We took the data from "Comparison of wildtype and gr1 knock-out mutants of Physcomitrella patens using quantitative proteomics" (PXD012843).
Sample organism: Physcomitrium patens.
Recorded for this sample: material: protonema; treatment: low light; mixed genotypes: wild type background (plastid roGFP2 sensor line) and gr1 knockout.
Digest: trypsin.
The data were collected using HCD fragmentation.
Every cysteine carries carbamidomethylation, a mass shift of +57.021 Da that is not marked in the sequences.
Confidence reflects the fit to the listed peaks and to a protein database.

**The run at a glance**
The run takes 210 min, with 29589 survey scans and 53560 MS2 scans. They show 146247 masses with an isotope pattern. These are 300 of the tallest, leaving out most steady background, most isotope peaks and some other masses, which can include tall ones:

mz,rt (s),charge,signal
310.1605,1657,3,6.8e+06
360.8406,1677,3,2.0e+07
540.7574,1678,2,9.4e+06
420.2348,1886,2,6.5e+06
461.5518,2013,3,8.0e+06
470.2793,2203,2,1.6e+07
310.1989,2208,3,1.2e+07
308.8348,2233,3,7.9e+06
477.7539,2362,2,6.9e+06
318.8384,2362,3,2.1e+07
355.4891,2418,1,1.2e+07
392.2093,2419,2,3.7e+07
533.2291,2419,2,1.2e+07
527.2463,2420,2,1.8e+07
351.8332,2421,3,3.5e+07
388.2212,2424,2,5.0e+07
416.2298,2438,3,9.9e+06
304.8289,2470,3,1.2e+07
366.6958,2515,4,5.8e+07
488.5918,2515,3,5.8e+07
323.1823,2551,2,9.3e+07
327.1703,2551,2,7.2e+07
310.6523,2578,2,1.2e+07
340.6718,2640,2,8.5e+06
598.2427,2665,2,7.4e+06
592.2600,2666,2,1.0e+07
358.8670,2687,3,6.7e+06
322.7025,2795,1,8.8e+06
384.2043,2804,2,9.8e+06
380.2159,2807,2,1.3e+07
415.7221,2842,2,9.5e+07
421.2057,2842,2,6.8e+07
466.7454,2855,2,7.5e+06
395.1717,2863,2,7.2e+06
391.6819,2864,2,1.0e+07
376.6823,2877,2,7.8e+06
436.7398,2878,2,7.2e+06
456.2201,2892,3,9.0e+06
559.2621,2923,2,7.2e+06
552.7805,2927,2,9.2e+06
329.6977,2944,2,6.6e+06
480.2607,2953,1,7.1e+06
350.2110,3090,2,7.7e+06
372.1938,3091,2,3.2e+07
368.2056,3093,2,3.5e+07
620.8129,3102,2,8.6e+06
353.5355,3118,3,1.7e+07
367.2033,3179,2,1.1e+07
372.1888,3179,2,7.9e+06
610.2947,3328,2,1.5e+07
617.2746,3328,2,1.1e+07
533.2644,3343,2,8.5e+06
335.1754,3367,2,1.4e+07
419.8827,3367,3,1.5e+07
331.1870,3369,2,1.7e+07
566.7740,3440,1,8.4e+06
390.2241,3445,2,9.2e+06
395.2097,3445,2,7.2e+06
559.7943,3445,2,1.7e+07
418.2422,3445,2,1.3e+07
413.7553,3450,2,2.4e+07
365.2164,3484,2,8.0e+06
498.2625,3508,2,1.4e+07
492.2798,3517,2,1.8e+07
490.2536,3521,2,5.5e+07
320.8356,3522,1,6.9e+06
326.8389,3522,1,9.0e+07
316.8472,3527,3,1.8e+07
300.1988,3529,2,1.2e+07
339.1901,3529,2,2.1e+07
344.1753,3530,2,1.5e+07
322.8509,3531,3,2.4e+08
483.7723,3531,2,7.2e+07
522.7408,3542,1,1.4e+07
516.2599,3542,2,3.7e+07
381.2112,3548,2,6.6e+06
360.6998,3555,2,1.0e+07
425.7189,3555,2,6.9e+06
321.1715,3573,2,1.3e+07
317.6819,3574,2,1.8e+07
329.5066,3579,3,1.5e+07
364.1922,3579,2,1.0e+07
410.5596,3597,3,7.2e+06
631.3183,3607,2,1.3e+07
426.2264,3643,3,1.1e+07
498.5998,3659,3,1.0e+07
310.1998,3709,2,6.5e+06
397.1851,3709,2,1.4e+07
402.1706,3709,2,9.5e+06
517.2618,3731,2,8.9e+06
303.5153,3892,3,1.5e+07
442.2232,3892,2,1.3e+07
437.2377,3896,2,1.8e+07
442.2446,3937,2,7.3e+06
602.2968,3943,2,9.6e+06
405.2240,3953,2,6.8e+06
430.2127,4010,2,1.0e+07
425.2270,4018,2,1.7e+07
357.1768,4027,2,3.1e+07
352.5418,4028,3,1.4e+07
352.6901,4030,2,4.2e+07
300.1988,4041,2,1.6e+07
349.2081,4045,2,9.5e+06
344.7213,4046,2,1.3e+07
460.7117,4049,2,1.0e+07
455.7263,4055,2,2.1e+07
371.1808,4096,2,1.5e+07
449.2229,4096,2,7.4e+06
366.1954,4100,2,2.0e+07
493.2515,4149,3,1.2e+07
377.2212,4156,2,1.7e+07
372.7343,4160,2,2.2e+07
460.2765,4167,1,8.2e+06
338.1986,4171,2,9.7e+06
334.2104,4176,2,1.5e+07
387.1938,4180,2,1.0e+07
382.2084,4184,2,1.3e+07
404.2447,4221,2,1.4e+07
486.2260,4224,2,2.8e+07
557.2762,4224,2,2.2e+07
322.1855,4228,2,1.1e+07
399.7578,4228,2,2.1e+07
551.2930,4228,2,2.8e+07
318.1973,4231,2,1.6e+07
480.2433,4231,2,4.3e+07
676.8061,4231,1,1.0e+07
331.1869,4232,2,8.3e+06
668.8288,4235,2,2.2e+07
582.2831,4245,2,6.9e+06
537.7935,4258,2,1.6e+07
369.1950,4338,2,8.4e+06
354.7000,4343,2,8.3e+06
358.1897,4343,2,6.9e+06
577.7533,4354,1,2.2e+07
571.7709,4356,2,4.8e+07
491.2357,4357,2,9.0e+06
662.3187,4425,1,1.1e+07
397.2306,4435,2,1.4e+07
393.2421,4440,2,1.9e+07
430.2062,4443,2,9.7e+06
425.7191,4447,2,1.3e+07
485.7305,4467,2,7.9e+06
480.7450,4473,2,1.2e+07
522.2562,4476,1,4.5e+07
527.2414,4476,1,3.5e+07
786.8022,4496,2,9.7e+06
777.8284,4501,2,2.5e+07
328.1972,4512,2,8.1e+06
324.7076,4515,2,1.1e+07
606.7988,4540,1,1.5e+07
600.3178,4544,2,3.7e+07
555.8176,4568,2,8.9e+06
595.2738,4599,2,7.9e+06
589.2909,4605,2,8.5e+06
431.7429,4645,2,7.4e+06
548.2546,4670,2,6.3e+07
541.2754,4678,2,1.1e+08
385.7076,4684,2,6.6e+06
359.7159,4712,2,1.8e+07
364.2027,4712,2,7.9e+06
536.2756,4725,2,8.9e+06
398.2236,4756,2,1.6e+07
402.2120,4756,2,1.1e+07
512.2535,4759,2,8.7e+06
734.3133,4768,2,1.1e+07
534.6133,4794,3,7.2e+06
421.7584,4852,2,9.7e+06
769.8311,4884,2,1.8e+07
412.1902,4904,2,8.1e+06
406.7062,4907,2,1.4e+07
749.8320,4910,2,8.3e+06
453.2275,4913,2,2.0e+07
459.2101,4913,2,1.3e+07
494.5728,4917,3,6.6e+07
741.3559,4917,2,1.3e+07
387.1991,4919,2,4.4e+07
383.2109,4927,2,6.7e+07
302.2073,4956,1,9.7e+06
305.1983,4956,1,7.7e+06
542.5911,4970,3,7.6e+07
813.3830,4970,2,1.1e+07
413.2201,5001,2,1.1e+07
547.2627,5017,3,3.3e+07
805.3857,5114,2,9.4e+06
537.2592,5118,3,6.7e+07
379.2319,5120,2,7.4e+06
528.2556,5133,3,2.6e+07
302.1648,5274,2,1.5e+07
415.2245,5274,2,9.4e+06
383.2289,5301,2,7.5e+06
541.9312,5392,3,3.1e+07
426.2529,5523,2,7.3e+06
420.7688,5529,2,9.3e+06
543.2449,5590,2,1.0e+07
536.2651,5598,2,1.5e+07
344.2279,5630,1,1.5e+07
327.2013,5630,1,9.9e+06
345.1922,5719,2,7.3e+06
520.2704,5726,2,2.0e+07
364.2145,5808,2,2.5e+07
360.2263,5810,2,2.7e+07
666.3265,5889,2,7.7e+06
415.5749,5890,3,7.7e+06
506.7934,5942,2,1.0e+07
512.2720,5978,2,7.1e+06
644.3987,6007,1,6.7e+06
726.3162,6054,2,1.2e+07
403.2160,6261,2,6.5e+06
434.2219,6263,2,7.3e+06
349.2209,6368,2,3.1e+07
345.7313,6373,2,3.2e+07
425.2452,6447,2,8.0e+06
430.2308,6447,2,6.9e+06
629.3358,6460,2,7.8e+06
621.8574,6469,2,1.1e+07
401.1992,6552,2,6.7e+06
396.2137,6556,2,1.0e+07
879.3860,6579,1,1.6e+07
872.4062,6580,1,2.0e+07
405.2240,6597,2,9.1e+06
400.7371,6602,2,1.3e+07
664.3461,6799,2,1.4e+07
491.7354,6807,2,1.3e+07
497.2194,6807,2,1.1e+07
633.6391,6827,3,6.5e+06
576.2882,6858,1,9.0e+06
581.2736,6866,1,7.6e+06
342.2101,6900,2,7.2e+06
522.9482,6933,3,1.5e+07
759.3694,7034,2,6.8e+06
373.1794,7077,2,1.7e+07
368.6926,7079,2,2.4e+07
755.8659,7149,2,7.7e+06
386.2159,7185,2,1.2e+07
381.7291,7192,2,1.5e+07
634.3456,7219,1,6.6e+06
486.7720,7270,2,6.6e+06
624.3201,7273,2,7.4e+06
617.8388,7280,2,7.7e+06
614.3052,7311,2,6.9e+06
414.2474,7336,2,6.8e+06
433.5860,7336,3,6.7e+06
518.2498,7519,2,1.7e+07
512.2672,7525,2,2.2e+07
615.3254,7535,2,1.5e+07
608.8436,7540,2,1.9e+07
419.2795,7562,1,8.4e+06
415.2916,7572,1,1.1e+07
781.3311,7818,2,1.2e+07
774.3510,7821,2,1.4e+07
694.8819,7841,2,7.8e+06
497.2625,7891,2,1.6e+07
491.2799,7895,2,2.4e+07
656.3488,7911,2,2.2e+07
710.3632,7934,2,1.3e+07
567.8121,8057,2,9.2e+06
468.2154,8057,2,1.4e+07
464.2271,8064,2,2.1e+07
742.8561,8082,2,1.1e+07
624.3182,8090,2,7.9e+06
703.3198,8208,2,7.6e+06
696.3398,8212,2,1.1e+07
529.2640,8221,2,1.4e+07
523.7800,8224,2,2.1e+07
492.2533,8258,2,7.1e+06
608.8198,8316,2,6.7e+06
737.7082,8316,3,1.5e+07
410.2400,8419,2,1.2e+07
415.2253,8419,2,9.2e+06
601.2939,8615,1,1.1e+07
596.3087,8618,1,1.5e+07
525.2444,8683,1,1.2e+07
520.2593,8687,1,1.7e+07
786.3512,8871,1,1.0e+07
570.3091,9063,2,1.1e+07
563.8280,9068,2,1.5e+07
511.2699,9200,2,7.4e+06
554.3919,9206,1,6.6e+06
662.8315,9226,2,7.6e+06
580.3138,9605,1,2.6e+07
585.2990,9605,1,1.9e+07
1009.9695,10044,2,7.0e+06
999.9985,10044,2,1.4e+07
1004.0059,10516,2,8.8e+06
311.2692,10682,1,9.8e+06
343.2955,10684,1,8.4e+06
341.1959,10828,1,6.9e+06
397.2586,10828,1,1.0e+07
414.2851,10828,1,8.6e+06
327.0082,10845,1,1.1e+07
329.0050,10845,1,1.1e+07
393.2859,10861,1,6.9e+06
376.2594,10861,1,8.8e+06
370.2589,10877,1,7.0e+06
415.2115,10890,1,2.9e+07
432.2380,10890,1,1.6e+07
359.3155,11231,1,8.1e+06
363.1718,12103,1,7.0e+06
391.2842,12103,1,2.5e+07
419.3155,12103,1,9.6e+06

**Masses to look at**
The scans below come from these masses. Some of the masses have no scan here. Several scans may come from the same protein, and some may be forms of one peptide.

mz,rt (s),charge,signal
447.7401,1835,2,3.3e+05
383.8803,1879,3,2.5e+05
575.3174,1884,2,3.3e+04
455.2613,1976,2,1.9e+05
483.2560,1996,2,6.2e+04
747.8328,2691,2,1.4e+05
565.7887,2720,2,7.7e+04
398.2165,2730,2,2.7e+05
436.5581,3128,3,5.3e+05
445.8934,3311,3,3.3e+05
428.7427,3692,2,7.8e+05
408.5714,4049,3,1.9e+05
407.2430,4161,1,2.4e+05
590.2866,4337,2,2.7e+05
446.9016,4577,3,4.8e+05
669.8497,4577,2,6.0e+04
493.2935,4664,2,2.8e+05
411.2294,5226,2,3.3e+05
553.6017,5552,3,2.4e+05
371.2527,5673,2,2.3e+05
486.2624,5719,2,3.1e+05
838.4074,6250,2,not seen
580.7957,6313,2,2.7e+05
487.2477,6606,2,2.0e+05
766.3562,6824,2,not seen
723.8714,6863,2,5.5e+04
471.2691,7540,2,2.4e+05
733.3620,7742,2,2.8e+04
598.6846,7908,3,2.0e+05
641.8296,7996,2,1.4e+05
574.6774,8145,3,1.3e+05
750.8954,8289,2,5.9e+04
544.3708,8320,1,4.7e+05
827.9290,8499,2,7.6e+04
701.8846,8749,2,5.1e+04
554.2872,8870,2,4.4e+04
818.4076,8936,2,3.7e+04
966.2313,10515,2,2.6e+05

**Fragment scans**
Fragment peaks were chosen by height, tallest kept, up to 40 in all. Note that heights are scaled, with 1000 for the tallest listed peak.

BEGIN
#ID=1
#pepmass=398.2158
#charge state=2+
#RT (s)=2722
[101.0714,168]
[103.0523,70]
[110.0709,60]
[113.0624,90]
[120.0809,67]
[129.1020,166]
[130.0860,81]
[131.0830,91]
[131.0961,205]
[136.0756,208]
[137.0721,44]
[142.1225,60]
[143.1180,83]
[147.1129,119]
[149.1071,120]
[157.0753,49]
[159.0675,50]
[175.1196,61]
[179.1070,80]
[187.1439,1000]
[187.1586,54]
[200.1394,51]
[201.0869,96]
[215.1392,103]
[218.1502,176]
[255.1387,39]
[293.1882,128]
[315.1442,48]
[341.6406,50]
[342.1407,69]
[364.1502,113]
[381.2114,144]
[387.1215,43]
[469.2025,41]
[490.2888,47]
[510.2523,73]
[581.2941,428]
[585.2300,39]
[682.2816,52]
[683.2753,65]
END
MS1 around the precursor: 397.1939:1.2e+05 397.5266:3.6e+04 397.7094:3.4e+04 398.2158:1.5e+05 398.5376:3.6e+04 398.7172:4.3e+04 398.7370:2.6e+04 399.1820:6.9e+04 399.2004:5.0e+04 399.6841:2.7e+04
Assigned peaks: 147.1129: y1 +K, 218.1502: y2 +A, 381.2114: y3 +Y, 510.2523: y4 +E, 581.2941: y5 +A, 215.1392: b2 +TI, 129.1020: y1-H2O, 130.0860: y1-NH3, 200.1394: y2-H2O, 187.1439: a2, 201.0869: internal AE, 364.1502: internal AEY, 136.0756: imm Y
Candidate: TIAEYAK (secure)

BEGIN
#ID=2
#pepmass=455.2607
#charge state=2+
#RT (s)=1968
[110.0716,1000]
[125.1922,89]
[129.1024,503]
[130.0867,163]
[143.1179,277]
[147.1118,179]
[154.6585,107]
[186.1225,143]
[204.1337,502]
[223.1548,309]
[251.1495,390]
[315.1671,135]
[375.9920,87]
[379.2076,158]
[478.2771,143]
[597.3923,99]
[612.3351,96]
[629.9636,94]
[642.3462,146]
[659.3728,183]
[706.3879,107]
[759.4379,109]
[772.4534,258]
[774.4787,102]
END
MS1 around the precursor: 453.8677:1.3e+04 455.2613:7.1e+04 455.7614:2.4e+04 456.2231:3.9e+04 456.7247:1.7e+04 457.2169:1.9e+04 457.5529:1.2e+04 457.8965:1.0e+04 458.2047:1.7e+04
Assigned peaks: 147.1118: y1 +K, 204.1337: y2 +G, 659.3728: y6, 772.4534: y7 +L, 251.1495: b2 +HL, 379.2076: b3 +Q, 478.2771: b4 +V, 706.3879: b6 +VE, 129.1024: y1-H2O, 130.0867: y1-NH3, 186.1225: y2-H2O, 315.1671: y3-H2O, 642.3462: y6-NH3, 223.1548: a2, 110.0716: imm H
Candidate: HLQVVEGK (secure)

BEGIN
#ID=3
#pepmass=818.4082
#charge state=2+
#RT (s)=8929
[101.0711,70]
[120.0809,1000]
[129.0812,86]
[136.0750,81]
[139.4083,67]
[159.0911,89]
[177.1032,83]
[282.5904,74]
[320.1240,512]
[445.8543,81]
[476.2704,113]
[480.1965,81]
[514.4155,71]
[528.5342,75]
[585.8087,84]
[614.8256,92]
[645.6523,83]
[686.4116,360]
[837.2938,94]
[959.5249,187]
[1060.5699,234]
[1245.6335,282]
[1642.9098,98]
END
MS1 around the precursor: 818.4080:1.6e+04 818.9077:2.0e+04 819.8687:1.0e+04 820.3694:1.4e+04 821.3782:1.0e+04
Assigned peaks: 476.2704: y4, 686.4116: y6 +PI, 959.5249: y8 +CL, 1060.5699: y9 +T, 1245.6335: y11 +GQ, 320.1240: b3 +DGF, 585.8087: y10-H2O++, 101.0711: imm Q, 120.0809: imm F
Candidate: DGFAGQTCLPISEIK (probable)

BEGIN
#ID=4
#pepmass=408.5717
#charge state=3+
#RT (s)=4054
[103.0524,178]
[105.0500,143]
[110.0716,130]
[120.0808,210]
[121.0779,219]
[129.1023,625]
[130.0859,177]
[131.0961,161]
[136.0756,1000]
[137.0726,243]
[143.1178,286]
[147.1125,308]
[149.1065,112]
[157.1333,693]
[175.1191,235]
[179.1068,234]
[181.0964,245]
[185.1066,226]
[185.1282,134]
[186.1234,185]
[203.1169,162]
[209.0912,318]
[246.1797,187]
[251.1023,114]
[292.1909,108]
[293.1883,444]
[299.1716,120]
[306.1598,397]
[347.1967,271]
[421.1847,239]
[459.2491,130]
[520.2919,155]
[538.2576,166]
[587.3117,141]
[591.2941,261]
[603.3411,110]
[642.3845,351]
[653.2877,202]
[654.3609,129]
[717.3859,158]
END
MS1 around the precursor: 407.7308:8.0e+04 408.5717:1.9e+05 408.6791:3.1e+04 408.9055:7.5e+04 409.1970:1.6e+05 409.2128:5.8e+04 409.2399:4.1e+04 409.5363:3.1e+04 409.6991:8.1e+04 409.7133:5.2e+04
Assigned peaks: 147.1125: y1 +K, 246.1797: y2 +V, 642.3845: y6, 520.2919: y10++, 347.1967: y10+++, 185.1282: b2 +AL, 129.1023: y1-H2O, 130.0859: y1-NH3, 157.1333: a2
Candidate: ALPDGKPIGEVK (probable)

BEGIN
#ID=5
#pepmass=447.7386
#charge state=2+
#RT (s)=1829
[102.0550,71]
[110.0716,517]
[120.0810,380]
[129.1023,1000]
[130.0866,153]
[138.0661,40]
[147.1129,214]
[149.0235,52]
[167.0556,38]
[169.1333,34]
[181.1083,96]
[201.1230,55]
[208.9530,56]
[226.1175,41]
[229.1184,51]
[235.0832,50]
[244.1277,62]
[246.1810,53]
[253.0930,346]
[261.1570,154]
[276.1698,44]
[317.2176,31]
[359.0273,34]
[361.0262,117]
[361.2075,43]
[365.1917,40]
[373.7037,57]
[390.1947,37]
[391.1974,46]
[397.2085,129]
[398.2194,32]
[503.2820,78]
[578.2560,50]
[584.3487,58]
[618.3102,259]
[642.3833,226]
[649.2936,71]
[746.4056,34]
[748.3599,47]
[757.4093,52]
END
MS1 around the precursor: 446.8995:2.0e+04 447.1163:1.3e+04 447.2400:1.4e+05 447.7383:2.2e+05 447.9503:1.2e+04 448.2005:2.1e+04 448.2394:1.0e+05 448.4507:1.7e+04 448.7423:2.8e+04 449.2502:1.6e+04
Assigned peaks: 147.1129: y1 +K, 246.1810: y2 +V, 317.2176: y3 +A, 642.3833: y6 +PVE, 757.4093: y7 +D, 253.0930: b2 +HD, 578.2560: b5 +PVE, 649.2936: b6 +A, 748.3599: b7 +V, 129.1023: y1-H2O, 130.0866: y1-NH3, 235.0832: b2-H2O, 397.2085: internal PVEA, 102.0550: imm E, 110.0716: imm H
Candidate: HDPVEAVK (secure)

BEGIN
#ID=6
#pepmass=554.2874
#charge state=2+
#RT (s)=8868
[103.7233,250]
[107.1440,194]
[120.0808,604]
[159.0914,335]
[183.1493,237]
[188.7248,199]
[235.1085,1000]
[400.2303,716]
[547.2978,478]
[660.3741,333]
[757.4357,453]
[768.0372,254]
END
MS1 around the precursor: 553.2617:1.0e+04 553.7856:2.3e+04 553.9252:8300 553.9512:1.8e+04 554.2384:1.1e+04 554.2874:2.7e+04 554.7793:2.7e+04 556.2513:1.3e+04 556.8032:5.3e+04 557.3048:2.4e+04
Assigned peaks: 400.2303: y4, 547.2978: y5 +F, 660.3741: y6 +L, 757.4357: y7 +P, 235.1085: a2, 120.0808: imm F
Candidate: DFSPLFPGAR picked at isotope +1 (probable)

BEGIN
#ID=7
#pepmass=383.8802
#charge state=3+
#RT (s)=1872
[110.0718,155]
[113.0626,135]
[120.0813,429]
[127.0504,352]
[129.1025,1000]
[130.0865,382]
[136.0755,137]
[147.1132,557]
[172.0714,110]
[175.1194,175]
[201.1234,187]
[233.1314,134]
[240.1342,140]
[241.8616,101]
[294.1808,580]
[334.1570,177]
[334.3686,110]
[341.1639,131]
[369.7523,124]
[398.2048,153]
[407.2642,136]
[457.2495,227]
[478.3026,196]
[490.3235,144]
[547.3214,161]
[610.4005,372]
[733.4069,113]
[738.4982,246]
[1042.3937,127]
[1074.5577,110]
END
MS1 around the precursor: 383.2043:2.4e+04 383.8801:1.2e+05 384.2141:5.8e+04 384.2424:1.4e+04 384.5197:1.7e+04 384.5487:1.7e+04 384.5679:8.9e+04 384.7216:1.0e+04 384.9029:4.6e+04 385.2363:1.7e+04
Assigned peaks: 147.1132: y1 +K, 294.1808: y2 +F, 407.2642: y3 +L, 478.3026: y4 +A, 129.1025: b2++ +KK, 130.0865: y1-NH3, 172.0714: internal GN, 120.0813: imm F
Candidate: KKEDGNALFK (secure)

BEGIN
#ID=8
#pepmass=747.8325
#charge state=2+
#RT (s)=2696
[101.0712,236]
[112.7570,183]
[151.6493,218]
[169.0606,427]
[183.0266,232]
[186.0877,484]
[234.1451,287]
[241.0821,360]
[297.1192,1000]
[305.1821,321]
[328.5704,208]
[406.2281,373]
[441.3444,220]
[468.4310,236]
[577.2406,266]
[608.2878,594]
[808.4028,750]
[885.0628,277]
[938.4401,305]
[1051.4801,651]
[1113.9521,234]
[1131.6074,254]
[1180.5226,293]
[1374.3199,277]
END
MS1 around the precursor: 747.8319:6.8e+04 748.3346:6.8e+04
Assigned peaks: 234.1451: y2 +SK, 305.1821: y3 +A, 406.2281: y4 +T, 608.2878: y6 +SD, 808.4028: y8 +SL, 1051.4801: y10 +NE, 1180.5226: y11 +E, 169.0606: b2-H2O, 297.1192: b3-H2O, 186.0877: internal GQ, 101.0712: imm Q
Candidate: EGQENESLSDTASK (secure)

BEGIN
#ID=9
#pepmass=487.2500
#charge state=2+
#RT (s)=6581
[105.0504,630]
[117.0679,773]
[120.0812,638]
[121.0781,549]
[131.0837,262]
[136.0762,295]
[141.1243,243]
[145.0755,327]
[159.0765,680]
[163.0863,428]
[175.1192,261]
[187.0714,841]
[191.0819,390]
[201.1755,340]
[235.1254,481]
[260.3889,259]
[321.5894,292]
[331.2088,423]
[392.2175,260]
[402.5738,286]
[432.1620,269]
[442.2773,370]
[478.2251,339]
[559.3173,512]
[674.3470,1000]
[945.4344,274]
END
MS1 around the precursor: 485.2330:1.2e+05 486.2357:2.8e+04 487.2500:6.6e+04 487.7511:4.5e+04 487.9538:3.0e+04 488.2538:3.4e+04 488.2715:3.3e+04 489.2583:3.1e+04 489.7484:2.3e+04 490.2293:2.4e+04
Assigned peaks: 175.1192: y1 +R, 331.2088: y3 +GV, 559.3173: y5 +ID, 674.3470: y6 +D, 187.0714: b2 +DA, 159.0765: a2
Candidate: DALDIDGVR (probable)

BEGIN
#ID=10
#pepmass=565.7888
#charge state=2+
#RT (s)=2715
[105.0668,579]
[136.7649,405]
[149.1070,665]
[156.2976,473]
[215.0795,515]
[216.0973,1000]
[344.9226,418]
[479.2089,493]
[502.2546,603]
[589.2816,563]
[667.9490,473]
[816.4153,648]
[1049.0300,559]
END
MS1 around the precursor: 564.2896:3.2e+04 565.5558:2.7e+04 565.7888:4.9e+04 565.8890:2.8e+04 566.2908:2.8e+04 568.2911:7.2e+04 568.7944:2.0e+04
Assigned peaks: 502.2546: y4, 589.2816: y5 +S, 816.4153: y8 +GAV, 216.0973: b2 +SQ
Candidate: SQVGAVSPEEK (probable)

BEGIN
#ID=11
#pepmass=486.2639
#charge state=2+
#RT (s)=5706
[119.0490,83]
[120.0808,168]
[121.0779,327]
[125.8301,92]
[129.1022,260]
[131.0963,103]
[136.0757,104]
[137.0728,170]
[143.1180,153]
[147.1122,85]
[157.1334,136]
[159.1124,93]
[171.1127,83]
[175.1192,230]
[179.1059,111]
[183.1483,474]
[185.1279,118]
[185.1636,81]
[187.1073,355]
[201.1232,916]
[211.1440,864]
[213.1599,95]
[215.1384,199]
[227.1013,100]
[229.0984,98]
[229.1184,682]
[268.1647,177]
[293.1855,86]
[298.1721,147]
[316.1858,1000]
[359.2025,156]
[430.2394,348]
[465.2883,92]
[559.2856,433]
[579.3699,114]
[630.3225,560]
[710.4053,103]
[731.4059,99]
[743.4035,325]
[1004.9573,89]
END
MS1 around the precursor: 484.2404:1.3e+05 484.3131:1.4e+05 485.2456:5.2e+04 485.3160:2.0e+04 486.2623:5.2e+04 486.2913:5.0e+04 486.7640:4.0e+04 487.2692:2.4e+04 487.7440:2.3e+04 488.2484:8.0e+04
Assigned peaks: 175.1192: y1 +R, 359.2025: y3 +PS, 430.2394: y4 +A, 559.2856: y5 +E, 630.3225: y6 +A, 743.4035: y7 +L, 229.1184: b2 +DL, 201.1232: a2
Candidate: DLLAEAPSR (secure)

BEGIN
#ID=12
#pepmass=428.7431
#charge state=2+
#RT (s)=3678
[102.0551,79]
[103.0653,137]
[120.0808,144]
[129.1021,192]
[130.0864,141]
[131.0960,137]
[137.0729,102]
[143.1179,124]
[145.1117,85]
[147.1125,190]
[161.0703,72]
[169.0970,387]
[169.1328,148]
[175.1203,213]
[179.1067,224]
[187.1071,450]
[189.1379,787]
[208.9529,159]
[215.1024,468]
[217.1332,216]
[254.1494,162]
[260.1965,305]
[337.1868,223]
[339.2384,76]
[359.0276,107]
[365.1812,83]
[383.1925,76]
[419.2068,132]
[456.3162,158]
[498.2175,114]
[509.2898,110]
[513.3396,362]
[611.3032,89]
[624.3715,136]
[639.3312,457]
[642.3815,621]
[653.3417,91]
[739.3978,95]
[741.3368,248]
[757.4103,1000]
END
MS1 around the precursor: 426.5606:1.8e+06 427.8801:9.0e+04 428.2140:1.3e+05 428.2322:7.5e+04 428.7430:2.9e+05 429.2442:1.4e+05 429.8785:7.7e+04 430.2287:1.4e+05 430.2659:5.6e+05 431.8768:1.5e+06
Assigned peaks: 147.1125: y1 +K, 260.1965: y2 +L, 456.3162: y4 +PV, 513.3396: y5 +G, 642.3815: y6 +E, 757.4103: y7 +D, 215.1024: b2 +VD, 498.2175: b5 +EGP, 129.1021: y1-H2O, 130.0864: y1-NH3, 624.3715: y6-H2O, 739.3978: y7-H2O, 187.1071: a2, 254.1494: internal GPV, 383.1925: internal EGPV, 102.0551: imm E
Candidate: VDEGPVLK (secure)

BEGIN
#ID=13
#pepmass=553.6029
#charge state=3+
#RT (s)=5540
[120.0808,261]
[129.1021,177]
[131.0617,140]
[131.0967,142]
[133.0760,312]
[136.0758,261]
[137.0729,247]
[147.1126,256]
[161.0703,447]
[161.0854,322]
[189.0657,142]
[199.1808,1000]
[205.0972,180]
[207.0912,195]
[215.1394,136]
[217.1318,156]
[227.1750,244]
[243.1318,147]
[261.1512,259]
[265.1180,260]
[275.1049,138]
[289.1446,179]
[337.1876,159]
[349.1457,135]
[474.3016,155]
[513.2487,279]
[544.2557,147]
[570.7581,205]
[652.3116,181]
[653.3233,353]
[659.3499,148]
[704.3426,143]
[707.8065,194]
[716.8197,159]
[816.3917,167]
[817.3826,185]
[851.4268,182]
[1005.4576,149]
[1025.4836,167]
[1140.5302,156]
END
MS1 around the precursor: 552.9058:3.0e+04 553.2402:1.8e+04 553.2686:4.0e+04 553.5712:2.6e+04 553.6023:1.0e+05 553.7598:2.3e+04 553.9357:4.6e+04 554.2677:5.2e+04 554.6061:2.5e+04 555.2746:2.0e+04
Assigned peaks: 147.1126: y1 +K, 474.3016: y4 +AQK, 851.4268: y7 +FDD, 1025.4836: y9 +SS, 513.2487: y9++, 1140.5302: y10 +D, 570.7581: y10++, 716.8197: y12++ +EY, 227.1750: b2 +LI, 129.1021: y1-H2O, 707.8065: y12-H2O++, 199.1808: a2, 120.0808: imm F, 136.0758: imm Y
Candidate: LIEYDSSFDDAQKK (probable)

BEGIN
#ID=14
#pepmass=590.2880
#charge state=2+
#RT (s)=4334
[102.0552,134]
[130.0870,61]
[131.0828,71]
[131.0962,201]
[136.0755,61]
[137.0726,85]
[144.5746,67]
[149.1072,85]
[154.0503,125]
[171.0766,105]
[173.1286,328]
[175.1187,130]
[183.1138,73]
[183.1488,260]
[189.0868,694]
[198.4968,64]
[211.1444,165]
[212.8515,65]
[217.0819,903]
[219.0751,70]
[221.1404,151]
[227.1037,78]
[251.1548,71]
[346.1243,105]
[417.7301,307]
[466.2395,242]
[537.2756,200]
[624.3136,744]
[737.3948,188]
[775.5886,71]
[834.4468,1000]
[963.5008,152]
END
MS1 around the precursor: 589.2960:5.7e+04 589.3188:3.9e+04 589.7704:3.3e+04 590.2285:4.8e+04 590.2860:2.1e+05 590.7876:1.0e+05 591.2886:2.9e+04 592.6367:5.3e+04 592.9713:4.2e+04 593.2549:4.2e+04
Assigned peaks: 175.1187: y1 +R, 466.2395: y4 +GAY, 537.2756: y5 +A, 624.3136: y6 +S, 737.3948: y7 +I, 834.4468: y8 +P, 417.7301: y8++, 963.5008: y9 +E, 217.0819: b2 +SE, 346.1243: b3 +E, 189.0868: a2, 183.1488: internal PI-CO, 211.1444: internal PI, 227.1037: internal EP, 102.0552: imm E, 136.0755: imm Y
Candidate: SEEPISAGAYR (secure)

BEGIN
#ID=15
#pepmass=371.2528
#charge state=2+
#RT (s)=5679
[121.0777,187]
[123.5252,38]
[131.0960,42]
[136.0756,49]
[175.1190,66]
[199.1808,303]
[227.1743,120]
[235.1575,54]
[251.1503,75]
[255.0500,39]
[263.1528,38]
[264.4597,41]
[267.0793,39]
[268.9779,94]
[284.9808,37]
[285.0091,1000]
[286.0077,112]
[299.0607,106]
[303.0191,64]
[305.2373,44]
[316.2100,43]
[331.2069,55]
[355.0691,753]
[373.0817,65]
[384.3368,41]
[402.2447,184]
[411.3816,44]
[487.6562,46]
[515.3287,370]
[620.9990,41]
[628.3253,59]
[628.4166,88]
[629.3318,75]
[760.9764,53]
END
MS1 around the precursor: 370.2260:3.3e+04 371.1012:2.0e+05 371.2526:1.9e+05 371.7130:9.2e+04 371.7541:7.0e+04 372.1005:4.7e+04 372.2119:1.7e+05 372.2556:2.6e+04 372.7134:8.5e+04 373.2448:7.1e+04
Assigned peaks: 175.1190: y1 +R, 331.2069: y3 +GV, 402.2447: y4 +A, 515.3287: y5 +I, 628.4166: y6 +L, 227.1743: b2 +LL, 199.1808: a2
Candidate: LLIAGVR (favoured) / IIIAGVR (outside chance)
I/L variants: identical fragment masses.

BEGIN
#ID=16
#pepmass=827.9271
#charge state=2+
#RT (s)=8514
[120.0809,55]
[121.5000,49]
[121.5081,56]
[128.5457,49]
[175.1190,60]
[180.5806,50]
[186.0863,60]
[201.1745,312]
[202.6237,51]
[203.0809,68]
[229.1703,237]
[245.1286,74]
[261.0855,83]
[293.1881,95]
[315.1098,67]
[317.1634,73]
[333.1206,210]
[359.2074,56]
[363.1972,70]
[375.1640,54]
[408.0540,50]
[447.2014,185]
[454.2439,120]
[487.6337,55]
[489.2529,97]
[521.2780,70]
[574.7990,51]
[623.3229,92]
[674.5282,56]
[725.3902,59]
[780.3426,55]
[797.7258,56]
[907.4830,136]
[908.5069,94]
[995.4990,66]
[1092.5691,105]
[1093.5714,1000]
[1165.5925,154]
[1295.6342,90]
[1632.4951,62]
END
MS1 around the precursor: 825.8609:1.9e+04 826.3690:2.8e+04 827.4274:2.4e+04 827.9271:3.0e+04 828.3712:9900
Assigned peaks: no ion series assigned
Candidate: not identified

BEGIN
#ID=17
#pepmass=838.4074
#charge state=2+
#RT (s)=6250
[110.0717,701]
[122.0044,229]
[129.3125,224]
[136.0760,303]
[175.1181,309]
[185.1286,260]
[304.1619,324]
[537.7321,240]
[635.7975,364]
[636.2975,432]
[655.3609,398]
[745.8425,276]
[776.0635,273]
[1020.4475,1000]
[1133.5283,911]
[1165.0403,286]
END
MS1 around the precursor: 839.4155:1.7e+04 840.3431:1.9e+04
Assigned peaks: 175.1181: y1 +R, 304.1619: y2 +E, 1020.4475: y8, 1133.5283: y9 +L, 635.7975: y10++ +H, 745.8425: y12++ +GY, 185.1286: b2 +AL, 655.3609: b6, 110.0717: imm H, 136.0760: imm Y, 636.2975: y10++ isotope
Candidate: ALGYHLEETVEEER picked at isotope +1 (probable)

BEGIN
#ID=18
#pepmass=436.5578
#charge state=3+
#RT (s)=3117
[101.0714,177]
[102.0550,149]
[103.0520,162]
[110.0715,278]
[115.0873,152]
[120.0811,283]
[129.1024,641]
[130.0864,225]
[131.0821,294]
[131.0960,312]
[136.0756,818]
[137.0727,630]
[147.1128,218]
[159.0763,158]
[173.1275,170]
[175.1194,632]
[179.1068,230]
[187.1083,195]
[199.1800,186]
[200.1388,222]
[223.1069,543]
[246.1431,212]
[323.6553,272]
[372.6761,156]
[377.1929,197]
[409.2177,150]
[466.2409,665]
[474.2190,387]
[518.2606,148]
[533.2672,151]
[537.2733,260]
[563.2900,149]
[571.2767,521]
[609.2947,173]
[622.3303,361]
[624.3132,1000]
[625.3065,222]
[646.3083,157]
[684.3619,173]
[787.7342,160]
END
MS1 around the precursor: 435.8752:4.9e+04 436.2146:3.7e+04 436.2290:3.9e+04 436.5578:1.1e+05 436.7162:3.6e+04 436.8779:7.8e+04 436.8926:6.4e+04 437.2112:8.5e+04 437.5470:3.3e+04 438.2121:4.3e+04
Compared with scan 14, the neutral mass is about 128.09 Da heavier. Shared peaks include scan 14's y1, y4, y5 and y6. Moved by the same mass: that scan's b3 to 474.2190 (b4 here).
Assigned peaks: 175.1194: y1 +R, 409.2177: y3 +AY, 466.2409: y4 +G, 537.2733: y5 +A, 624.3132: y6 +S, 474.2190: b4, 571.2767: b5 +P, 684.3619: b6 +I, 377.1929: b7-H2O++, 102.0550: imm E, 136.0756: imm Y
Candidate: KSEEPISAGAYR (secure)

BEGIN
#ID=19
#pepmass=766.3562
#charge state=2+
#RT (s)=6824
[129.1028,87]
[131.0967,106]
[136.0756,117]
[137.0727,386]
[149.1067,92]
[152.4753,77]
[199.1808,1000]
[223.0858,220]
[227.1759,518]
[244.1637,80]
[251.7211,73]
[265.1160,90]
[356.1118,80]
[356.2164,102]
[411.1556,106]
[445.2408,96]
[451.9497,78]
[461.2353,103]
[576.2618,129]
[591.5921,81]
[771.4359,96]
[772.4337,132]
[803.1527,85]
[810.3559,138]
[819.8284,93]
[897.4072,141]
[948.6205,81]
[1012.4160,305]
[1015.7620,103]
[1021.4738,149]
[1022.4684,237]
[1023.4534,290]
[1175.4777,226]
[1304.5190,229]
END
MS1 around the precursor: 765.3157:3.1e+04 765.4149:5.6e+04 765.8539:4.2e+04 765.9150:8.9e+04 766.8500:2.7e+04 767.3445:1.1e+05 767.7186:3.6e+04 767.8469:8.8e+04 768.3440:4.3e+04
Assigned peaks: 461.2353: y4, 576.2618: y5 +D, 810.3559: y7 +SF, 897.4072: y8 +S, 1012.4160: y9 +D, 1175.4777: y10 +Y, 1304.5190: y11 +E, 227.1759: b2 +LI, 356.2164: b3 +E, 129.1028: y1-H2O, 199.1808: a2, 136.0756: imm Y
Candidate: LIEYDSSFDDAQK picked at isotope +1 (secure)

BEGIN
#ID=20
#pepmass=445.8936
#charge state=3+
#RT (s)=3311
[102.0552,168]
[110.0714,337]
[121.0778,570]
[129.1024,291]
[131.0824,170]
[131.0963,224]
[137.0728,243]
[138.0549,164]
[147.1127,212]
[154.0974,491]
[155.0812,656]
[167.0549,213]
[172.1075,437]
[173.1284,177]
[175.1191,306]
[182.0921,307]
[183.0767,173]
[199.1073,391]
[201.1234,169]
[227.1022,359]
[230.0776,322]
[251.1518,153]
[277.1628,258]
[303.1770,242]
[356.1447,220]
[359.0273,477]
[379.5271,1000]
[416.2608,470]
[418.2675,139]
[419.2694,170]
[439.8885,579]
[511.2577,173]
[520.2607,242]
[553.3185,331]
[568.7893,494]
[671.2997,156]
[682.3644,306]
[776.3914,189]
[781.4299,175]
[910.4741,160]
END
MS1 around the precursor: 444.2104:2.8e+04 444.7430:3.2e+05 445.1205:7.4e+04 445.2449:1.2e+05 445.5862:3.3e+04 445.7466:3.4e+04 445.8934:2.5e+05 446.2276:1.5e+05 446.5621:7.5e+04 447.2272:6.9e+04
Assigned peaks: 175.1191: y1 +R, 303.1770: y2 +Q, 416.2608: y3 +L, 553.3185: y4 +H, 277.1628: y4++, 682.3644: y5 +E, 781.4299: y6 +V, 910.4741: y7 +E, 520.2607: y8++ +E, 568.7893: y9++ +P, 379.5271: y9+++, 511.2577: y8-H2O++, 182.0921: b2-H2O, 183.0767: b2-NH3, 172.1075: a2, 439.8885: parent-H2O+++, 199.1073: internal PE-CO, 227.1022: internal PE, 251.1518: internal HL, 356.1447: internal PEE, 102.0552: imm E, 110.0714: imm H
Candidate: QAPEEVEHLQR (secure)

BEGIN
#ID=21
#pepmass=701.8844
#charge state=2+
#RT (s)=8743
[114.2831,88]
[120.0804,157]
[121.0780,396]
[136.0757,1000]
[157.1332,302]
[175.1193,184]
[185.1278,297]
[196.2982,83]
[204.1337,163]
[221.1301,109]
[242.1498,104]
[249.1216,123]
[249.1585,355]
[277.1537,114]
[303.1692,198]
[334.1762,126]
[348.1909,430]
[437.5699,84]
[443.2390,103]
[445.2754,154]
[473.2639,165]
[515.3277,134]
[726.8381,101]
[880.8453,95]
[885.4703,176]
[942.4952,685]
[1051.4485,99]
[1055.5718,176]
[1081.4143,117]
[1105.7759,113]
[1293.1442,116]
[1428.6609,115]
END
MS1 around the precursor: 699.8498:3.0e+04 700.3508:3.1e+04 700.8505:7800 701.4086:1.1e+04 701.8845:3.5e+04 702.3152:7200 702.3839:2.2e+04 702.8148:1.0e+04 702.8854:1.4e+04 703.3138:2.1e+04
Assigned peaks: 204.1337: y2 +GK, 445.2754: y4 +QL, 885.4703: y8, 443.2390: y8++, 942.4952: y9 +G, 1055.5718: y10 +L, 185.1278: b2 +AI, 348.1909: b3 +Y, 157.1332: a2, 242.1498: internal IQ, 249.1585: internal IY-CO, 277.1537: internal IY, 334.1762: internal YLG, 136.0757: imm Y
Candidate: AIYLGPDDIQLGK (secure)

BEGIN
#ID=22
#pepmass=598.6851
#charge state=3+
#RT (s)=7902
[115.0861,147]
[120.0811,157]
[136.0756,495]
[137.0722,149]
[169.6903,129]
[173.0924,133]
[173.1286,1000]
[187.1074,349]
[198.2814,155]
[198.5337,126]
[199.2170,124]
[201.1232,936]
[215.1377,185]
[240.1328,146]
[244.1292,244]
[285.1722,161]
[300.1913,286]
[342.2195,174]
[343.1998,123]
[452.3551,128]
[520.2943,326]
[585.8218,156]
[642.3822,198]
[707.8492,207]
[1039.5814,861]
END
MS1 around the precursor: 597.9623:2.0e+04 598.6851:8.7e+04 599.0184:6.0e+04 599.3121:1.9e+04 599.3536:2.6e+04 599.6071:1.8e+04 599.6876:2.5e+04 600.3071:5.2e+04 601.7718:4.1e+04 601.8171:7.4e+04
Assigned peaks: 1039.5814: y10, 520.2943: y10++, 201.1232: b2 +SL, 300.1913: b3 +V, 642.3822: b7, 173.1286: a2, 173.0924: internal TA, 244.1292: internal TAA, 343.1998: internal VTAA
Candidate: SLVVTAALPDGKPIGEVK (uncertain)

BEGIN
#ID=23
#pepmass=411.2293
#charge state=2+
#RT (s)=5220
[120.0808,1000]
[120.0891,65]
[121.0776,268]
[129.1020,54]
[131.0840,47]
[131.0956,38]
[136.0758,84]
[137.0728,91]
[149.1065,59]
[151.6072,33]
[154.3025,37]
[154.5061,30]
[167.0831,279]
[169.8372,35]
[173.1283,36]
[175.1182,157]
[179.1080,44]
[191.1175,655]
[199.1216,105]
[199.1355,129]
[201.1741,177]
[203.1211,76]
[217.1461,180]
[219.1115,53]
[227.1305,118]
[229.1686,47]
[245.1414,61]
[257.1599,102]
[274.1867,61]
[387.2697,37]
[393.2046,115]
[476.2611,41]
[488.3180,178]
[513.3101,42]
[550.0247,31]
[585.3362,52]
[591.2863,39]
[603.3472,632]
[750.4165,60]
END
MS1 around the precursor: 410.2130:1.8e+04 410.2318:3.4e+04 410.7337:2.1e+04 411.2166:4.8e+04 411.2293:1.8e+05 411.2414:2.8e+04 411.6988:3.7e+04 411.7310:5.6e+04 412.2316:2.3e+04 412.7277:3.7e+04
Assigned peaks: 175.1182: y1 +R, 274.1867: y2 +V, 387.2697: y3 +I, 488.3180: y4 +T, 603.3472: y5 +D, 750.4165: y6 +F, 219.1115: b2 +AF, 257.1599: y2-NH3, 585.3362: y5-H2O, 191.1175: a2, 120.0808: imm F
Candidate: AFDTIVR (secure)

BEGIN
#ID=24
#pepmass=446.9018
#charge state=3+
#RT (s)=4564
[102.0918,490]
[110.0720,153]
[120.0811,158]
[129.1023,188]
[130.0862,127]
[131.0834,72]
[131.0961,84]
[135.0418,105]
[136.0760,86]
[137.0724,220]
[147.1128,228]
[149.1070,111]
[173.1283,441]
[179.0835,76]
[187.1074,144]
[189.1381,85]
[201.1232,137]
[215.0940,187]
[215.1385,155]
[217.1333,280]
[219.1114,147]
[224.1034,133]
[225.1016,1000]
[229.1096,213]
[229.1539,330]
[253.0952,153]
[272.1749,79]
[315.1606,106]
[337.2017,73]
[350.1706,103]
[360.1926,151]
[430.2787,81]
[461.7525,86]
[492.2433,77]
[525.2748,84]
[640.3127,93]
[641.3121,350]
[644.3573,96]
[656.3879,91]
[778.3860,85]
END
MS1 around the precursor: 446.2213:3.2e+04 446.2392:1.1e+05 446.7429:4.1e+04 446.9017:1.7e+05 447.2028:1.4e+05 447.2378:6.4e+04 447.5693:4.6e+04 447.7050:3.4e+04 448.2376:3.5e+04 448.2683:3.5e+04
Assigned peaks: 147.1128: y1 +K, 644.3573: y6, 492.2433: y9++ +SHD, 129.1023: y1-H2O, 130.0862: y1-NH3, 229.1539: y2-NH3, 215.1385: a2, 110.0720: imm H
Candidate: IEISHDPTEAVK (probable)

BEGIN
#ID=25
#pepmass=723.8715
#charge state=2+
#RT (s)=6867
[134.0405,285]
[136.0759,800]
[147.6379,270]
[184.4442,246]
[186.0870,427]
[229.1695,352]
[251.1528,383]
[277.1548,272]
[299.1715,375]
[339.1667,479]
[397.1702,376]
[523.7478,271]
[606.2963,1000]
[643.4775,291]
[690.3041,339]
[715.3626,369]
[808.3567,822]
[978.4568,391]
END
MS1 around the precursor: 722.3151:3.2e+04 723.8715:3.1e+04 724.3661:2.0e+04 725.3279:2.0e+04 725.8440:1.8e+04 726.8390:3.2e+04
Assigned peaks: 606.2963: y5, 808.3567: y7 +SD, 978.4568: y9 +AV, 186.0870: b2 +QG, 299.1715: b3 +I, 339.1667: b4-NH3, 715.3626: parent-NH3++, 136.0759: imm Y
Candidate: QGIGLAVSDGPNYR (probable)

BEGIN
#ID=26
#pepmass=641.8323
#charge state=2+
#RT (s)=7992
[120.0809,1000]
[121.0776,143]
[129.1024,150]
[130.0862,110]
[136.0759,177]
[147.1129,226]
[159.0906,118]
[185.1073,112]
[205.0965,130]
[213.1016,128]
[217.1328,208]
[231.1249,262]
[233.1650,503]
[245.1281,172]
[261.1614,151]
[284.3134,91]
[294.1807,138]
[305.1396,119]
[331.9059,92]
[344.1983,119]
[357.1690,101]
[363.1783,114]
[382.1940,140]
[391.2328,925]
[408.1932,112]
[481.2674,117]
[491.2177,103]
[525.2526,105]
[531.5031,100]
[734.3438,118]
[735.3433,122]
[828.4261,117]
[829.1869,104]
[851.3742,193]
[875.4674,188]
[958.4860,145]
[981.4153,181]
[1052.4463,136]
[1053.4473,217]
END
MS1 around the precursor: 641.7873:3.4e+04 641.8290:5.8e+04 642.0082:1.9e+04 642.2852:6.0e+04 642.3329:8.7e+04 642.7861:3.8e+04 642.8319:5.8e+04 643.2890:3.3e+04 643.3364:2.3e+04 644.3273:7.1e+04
Assigned peaks: 147.1129: y1 +K, 294.1807: y2 +F, 391.2328: y3 +P, 875.4674: y8, 261.1614: b2 +FL, 408.1932: b3 +M(ox), 129.1024: y1-H2O, 130.0862: y1-NH3, 344.1983: b3-CH4SO, 828.4261: b8-CH4SO, 233.1650: a2, 217.1328: internal PF-CO, 245.1281: internal PF, 120.0809: imm F
Candidate: FLM(ox)ENAGIPFK (secure)

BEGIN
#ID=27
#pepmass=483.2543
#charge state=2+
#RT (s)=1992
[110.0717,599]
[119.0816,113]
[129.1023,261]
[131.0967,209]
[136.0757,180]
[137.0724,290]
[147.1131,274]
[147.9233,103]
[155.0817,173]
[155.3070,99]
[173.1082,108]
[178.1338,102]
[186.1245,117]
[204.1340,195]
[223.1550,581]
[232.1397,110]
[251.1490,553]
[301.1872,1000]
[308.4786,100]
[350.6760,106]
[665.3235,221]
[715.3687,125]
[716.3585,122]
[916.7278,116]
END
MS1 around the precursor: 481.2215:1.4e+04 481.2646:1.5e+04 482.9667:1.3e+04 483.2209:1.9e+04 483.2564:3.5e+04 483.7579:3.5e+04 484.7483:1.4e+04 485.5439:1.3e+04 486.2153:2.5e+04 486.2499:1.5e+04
Assigned peaks: 147.1131: y1 +K, 204.1340: y2 +G, 301.1872: y3 +P, 715.3687: y7, 251.1490: b2 +HI, 665.3235: b6, 129.1023: y1-H2O, 186.1245: y2-H2O, 223.1550: a2, 155.0817: internal PG, 110.0717: imm H
Candidate: HIIEGDPGK (probable)

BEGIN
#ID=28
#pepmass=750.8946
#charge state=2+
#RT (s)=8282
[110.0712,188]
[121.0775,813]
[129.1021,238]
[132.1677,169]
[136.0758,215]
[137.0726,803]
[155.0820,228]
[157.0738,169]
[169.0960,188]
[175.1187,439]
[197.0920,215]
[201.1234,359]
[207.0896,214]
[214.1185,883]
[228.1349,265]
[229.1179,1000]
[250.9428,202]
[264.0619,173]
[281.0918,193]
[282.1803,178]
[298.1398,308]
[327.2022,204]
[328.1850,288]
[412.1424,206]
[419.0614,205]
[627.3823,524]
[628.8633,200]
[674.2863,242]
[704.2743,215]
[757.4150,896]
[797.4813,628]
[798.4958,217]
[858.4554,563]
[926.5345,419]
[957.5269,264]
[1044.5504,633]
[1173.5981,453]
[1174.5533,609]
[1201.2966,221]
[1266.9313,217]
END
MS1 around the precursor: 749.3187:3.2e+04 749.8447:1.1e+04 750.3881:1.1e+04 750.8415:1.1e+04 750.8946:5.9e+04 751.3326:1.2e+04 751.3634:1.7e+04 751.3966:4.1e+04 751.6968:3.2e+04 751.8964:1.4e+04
Assigned peaks: 757.4150: y7, 858.4554: y8 +T, 957.5269: y9 +V, 1044.5504: y10 +S, 1173.5981: y11 +E, 229.1179: b2 +LD, 328.1850: b3 +V, 129.1021: y1-H2O, 201.1234: a2, 298.1398: internal PEA
Candidate: LDVESVTPEALAEK (probable)

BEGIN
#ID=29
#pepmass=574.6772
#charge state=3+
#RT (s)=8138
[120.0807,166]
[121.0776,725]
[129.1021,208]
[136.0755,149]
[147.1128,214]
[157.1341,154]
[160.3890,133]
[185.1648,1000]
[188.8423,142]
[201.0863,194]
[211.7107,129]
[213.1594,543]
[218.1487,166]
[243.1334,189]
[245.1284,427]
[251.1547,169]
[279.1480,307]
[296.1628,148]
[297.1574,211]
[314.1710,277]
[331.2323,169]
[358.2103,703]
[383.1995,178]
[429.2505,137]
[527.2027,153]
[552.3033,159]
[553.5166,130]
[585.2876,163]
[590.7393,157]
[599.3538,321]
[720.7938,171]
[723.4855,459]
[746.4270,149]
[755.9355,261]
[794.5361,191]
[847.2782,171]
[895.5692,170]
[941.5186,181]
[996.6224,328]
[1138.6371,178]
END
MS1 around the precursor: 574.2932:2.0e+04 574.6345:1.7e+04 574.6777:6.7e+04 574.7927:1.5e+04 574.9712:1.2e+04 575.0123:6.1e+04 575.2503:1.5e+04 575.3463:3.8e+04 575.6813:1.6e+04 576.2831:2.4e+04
Assigned peaks: 147.1128: y1 +K, 723.4855: y6, 794.5361: y7 +A, 895.5692: y8 +T, 996.6224: y9 +T, 213.1594: b2 +VL, 129.1021: y1-H2O, 746.4270: y14-H2O++, 185.1648: a2, 296.1628: internal LEA-H2O, 314.1710: internal LEA
Candidate: VLEAIAETTAPLRPLK (probable)

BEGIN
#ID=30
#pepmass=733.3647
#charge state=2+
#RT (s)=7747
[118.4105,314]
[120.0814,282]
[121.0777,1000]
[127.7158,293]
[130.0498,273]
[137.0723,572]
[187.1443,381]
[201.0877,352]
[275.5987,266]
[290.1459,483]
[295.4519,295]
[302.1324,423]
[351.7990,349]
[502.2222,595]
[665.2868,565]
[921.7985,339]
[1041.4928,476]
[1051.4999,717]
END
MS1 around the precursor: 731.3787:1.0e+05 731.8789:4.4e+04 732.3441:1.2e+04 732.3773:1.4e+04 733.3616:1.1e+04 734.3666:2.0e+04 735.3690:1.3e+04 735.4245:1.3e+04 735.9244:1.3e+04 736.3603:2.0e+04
Assigned peaks: 290.1459: y2 +DR, 502.2222: y4 +PD, 665.2868: y5 +Y, 1051.4999: y9, 201.0877: b2 +AE, 302.1324: b3 +T
Candidate: AETISSVLYPDDR (secure)

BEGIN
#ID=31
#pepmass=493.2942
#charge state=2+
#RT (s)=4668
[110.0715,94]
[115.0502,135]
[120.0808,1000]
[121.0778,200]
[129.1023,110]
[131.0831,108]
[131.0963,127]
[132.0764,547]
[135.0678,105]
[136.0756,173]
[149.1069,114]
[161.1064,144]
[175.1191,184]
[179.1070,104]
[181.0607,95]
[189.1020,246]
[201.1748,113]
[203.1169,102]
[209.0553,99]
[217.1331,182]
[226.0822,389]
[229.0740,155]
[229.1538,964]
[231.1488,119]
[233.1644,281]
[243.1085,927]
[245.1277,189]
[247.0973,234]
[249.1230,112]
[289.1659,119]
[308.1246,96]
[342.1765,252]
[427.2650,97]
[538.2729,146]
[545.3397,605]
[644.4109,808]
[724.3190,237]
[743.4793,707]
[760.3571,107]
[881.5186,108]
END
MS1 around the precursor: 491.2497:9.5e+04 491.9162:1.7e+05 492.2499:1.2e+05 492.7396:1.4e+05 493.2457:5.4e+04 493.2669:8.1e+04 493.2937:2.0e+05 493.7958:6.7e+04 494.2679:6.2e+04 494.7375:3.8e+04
Assigned peaks: 175.1191: y1 +R, 545.3397: y5, 644.4109: y6 +V, 743.4793: y7 +V, 243.1085: b2 +NQ, 342.1765: b3 +V, 427.2650: y8-H2O++, 226.0822: b2-NH3
Candidate: NQVVGIVTR (secure)

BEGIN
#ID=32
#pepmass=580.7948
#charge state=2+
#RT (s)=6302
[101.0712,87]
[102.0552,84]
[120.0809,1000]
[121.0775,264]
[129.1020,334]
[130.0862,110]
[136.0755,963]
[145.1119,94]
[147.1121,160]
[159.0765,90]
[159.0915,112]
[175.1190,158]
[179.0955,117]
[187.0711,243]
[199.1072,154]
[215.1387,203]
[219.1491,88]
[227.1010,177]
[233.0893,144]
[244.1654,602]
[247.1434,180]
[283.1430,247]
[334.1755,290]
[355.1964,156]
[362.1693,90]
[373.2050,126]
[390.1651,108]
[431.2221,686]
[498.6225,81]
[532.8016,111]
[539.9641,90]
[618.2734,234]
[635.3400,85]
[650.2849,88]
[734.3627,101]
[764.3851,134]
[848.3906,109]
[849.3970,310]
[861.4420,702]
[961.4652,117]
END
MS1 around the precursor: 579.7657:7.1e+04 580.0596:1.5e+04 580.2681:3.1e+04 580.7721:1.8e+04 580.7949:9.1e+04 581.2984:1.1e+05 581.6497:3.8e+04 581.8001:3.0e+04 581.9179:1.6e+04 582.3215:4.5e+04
Assigned peaks: 147.1121: y1 +K, 244.1654: y2 +P, 373.2050: y3 +E, 635.3400: y5 +YV, 764.3851: y6 +E, 861.4420: y7 +P, 431.2221: y7++, 187.0711: b2 +AD, 129.1020: y1-H2O, 130.0862: y1-NH3, 355.1964: y3-H2O, 159.0765: a2, 199.1072: internal PE-CO, 227.1010: internal PE, 390.1651: internal PEY, 618.2734: internal PEYVE, 102.0552: imm E, 136.0755: imm Y
Candidate: ADLPEYVEPK (secure)

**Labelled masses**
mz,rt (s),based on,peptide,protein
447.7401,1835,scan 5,HDPVEAVK,a variant or close relative of ornithine carbamoyltransferase (A0A7I4EKS7)
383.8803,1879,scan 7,KKEDGNALFK,peptidylprolyl isomerase (A0A7I4BKQ2)
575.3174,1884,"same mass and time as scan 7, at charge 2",KKEDGNALFK,peptidylprolyl isomerase (A0A7I4BKQ2)
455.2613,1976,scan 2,HLQVVEGK,"Alpha-1,4 glucan phosphorylase (A0A2K1KEE7)"
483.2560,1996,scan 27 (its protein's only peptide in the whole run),HIIEGDPGK,UspA domain-containing protein (A9SXI0) (rests on one peptide)
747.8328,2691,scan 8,EGQENESLSDTASK,Phosphoinositide phospholipase C (A9TA87)
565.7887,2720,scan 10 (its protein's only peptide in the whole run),SQVGAVSPEEK,ER membrane protein complex subunit 1 (A9SFI2) (rests on one peptide)
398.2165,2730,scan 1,TIAEYAK,"Alpha-1,4 glucan phosphorylase (A0A2K1KEE7)"
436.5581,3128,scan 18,KSEEPISAGAYR,Protein disulfide-isomerase (Q8LSK4)
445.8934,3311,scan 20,QAPEEVEHLQR,"Alpha-1,4 glucan phosphorylase (A0A2K1KEE7)"
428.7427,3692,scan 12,VDEGPVLK,rpl22
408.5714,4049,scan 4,ALPDGKPIGEVK,Nar2;2
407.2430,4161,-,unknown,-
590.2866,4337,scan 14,SEEPISAGAYR,Protein disulfide-isomerase (Q8LSK4)
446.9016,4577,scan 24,IEISHDPTEAVK,ornithine carbamoyltransferase (A0A7I4EKS7)
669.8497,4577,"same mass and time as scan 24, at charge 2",IEISHDPTEAVK,ornithine carbamoyltransferase (A0A7I4EKS7)
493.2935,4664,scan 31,NQVVGIVTR,ornithine carbamoyltransferase (A0A7I4EKS7)
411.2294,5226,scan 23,AFDTIVR,peptidylprolyl isomerase (A0A2K1JIJ9)
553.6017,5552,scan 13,LIEYDSSFDDAQKK,peptidylprolyl isomerase (A0A7I4BKQ2)
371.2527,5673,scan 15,LLIAGVR (I or L uncertain),Phosphoinositide phospholipase C (A9TA87)
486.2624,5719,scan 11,DLLAEAPSR,RRM domain-containing protein (A0A7I4A2A4)
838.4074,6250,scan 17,ALGYHLEETVEEER picked at isotope +1,"Alpha-1,4 glucan phosphorylase (A0A2K1KEE7)"
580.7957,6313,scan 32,ADLPEYVEPK,Protein disulfide-isomerase (Q8LSK4)
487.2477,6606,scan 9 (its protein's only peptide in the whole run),DALDIDGVR,HMA domain-containing protein (A9S8U9) (rests on one peptide)
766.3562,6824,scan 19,LIEYDSSFDDAQK picked at isotope +1,peptidylprolyl isomerase (A0A7I4BKQ2)
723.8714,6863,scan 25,QGIGLAVSDGPNYR,Glycosyl hydrolase family 32 N-terminal domain-containing protein (A9SAS7)
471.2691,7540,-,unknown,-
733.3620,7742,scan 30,AETISSVLYPDDR,"a variant or close relative of Alpha-1,4 glucan phosphorylase (A0A2K1KEE7)"
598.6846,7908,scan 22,SLVVTAALPDGKPIGEVK (uncertain),"Nar2;2, if the peptide is right"
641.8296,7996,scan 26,FLM(ox)ENAGIPFK,Protein disulfide-isomerase (Q8LSK4)
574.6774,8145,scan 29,VLEAIAETTAPLRPLK,RRM domain-containing protein (A0A7I4A2A4)
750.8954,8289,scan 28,LDVESVTPEALAEK,Rhodanese domain-containing protein (A0A2K1JJ62)
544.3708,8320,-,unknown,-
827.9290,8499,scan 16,unknown,-
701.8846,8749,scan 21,AIYLGPDDIQLGK,ornithine carbamoyltransferase (A0A7I4EKS7)
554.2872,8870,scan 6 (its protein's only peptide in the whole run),DFSPLFPGAR picked at isotope +1,Uncharacterized protein (A9SRN5) (rests on one peptide)
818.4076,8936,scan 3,DGFAGQTCLPISEIK,Phosphoinositide phospholipase C (A9TA87)
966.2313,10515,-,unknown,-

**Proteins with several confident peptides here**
- Scans 1, 2, 17, 20 and 30: 5 peptides of Alpha-1,4 glucan phosphorylase (LOC112283731, A0A2K1KEE7) or of its close relatives.
- Scans 3, 8 and 15: 3 peptides of Phosphoinositide phospholipase C (LOC112273218, A9TA87). These scans cover residues 275-288, 490-496 and 544-558 of its 616 residues.
- Scans 5, 21, 24 and 31: 4 peptides of ornithine carbamoyltransferase (A0A7I4EKS7) or of its close relatives.
- Scans 7, 13 and 19: 3 peptides of peptidylprolyl isomerase (LOC112296124, A0A7I4BKQ2). These scans cover residues 434-443 and 460-473 of its 605 residues.
- Scans 11 and 29: 2 peptides of RRM domain-containing protein (LOC112287837, A0A7I4A2A4). These scans cover residues 533-557 of its 558 residues.
- Scans 14, 18, 26 and 32: 4 peptides of Protein disulfide-isomerase (LOC112288618, Q8LSK4). These scans cover residues 446-457 and 465-485 of its 524 residues.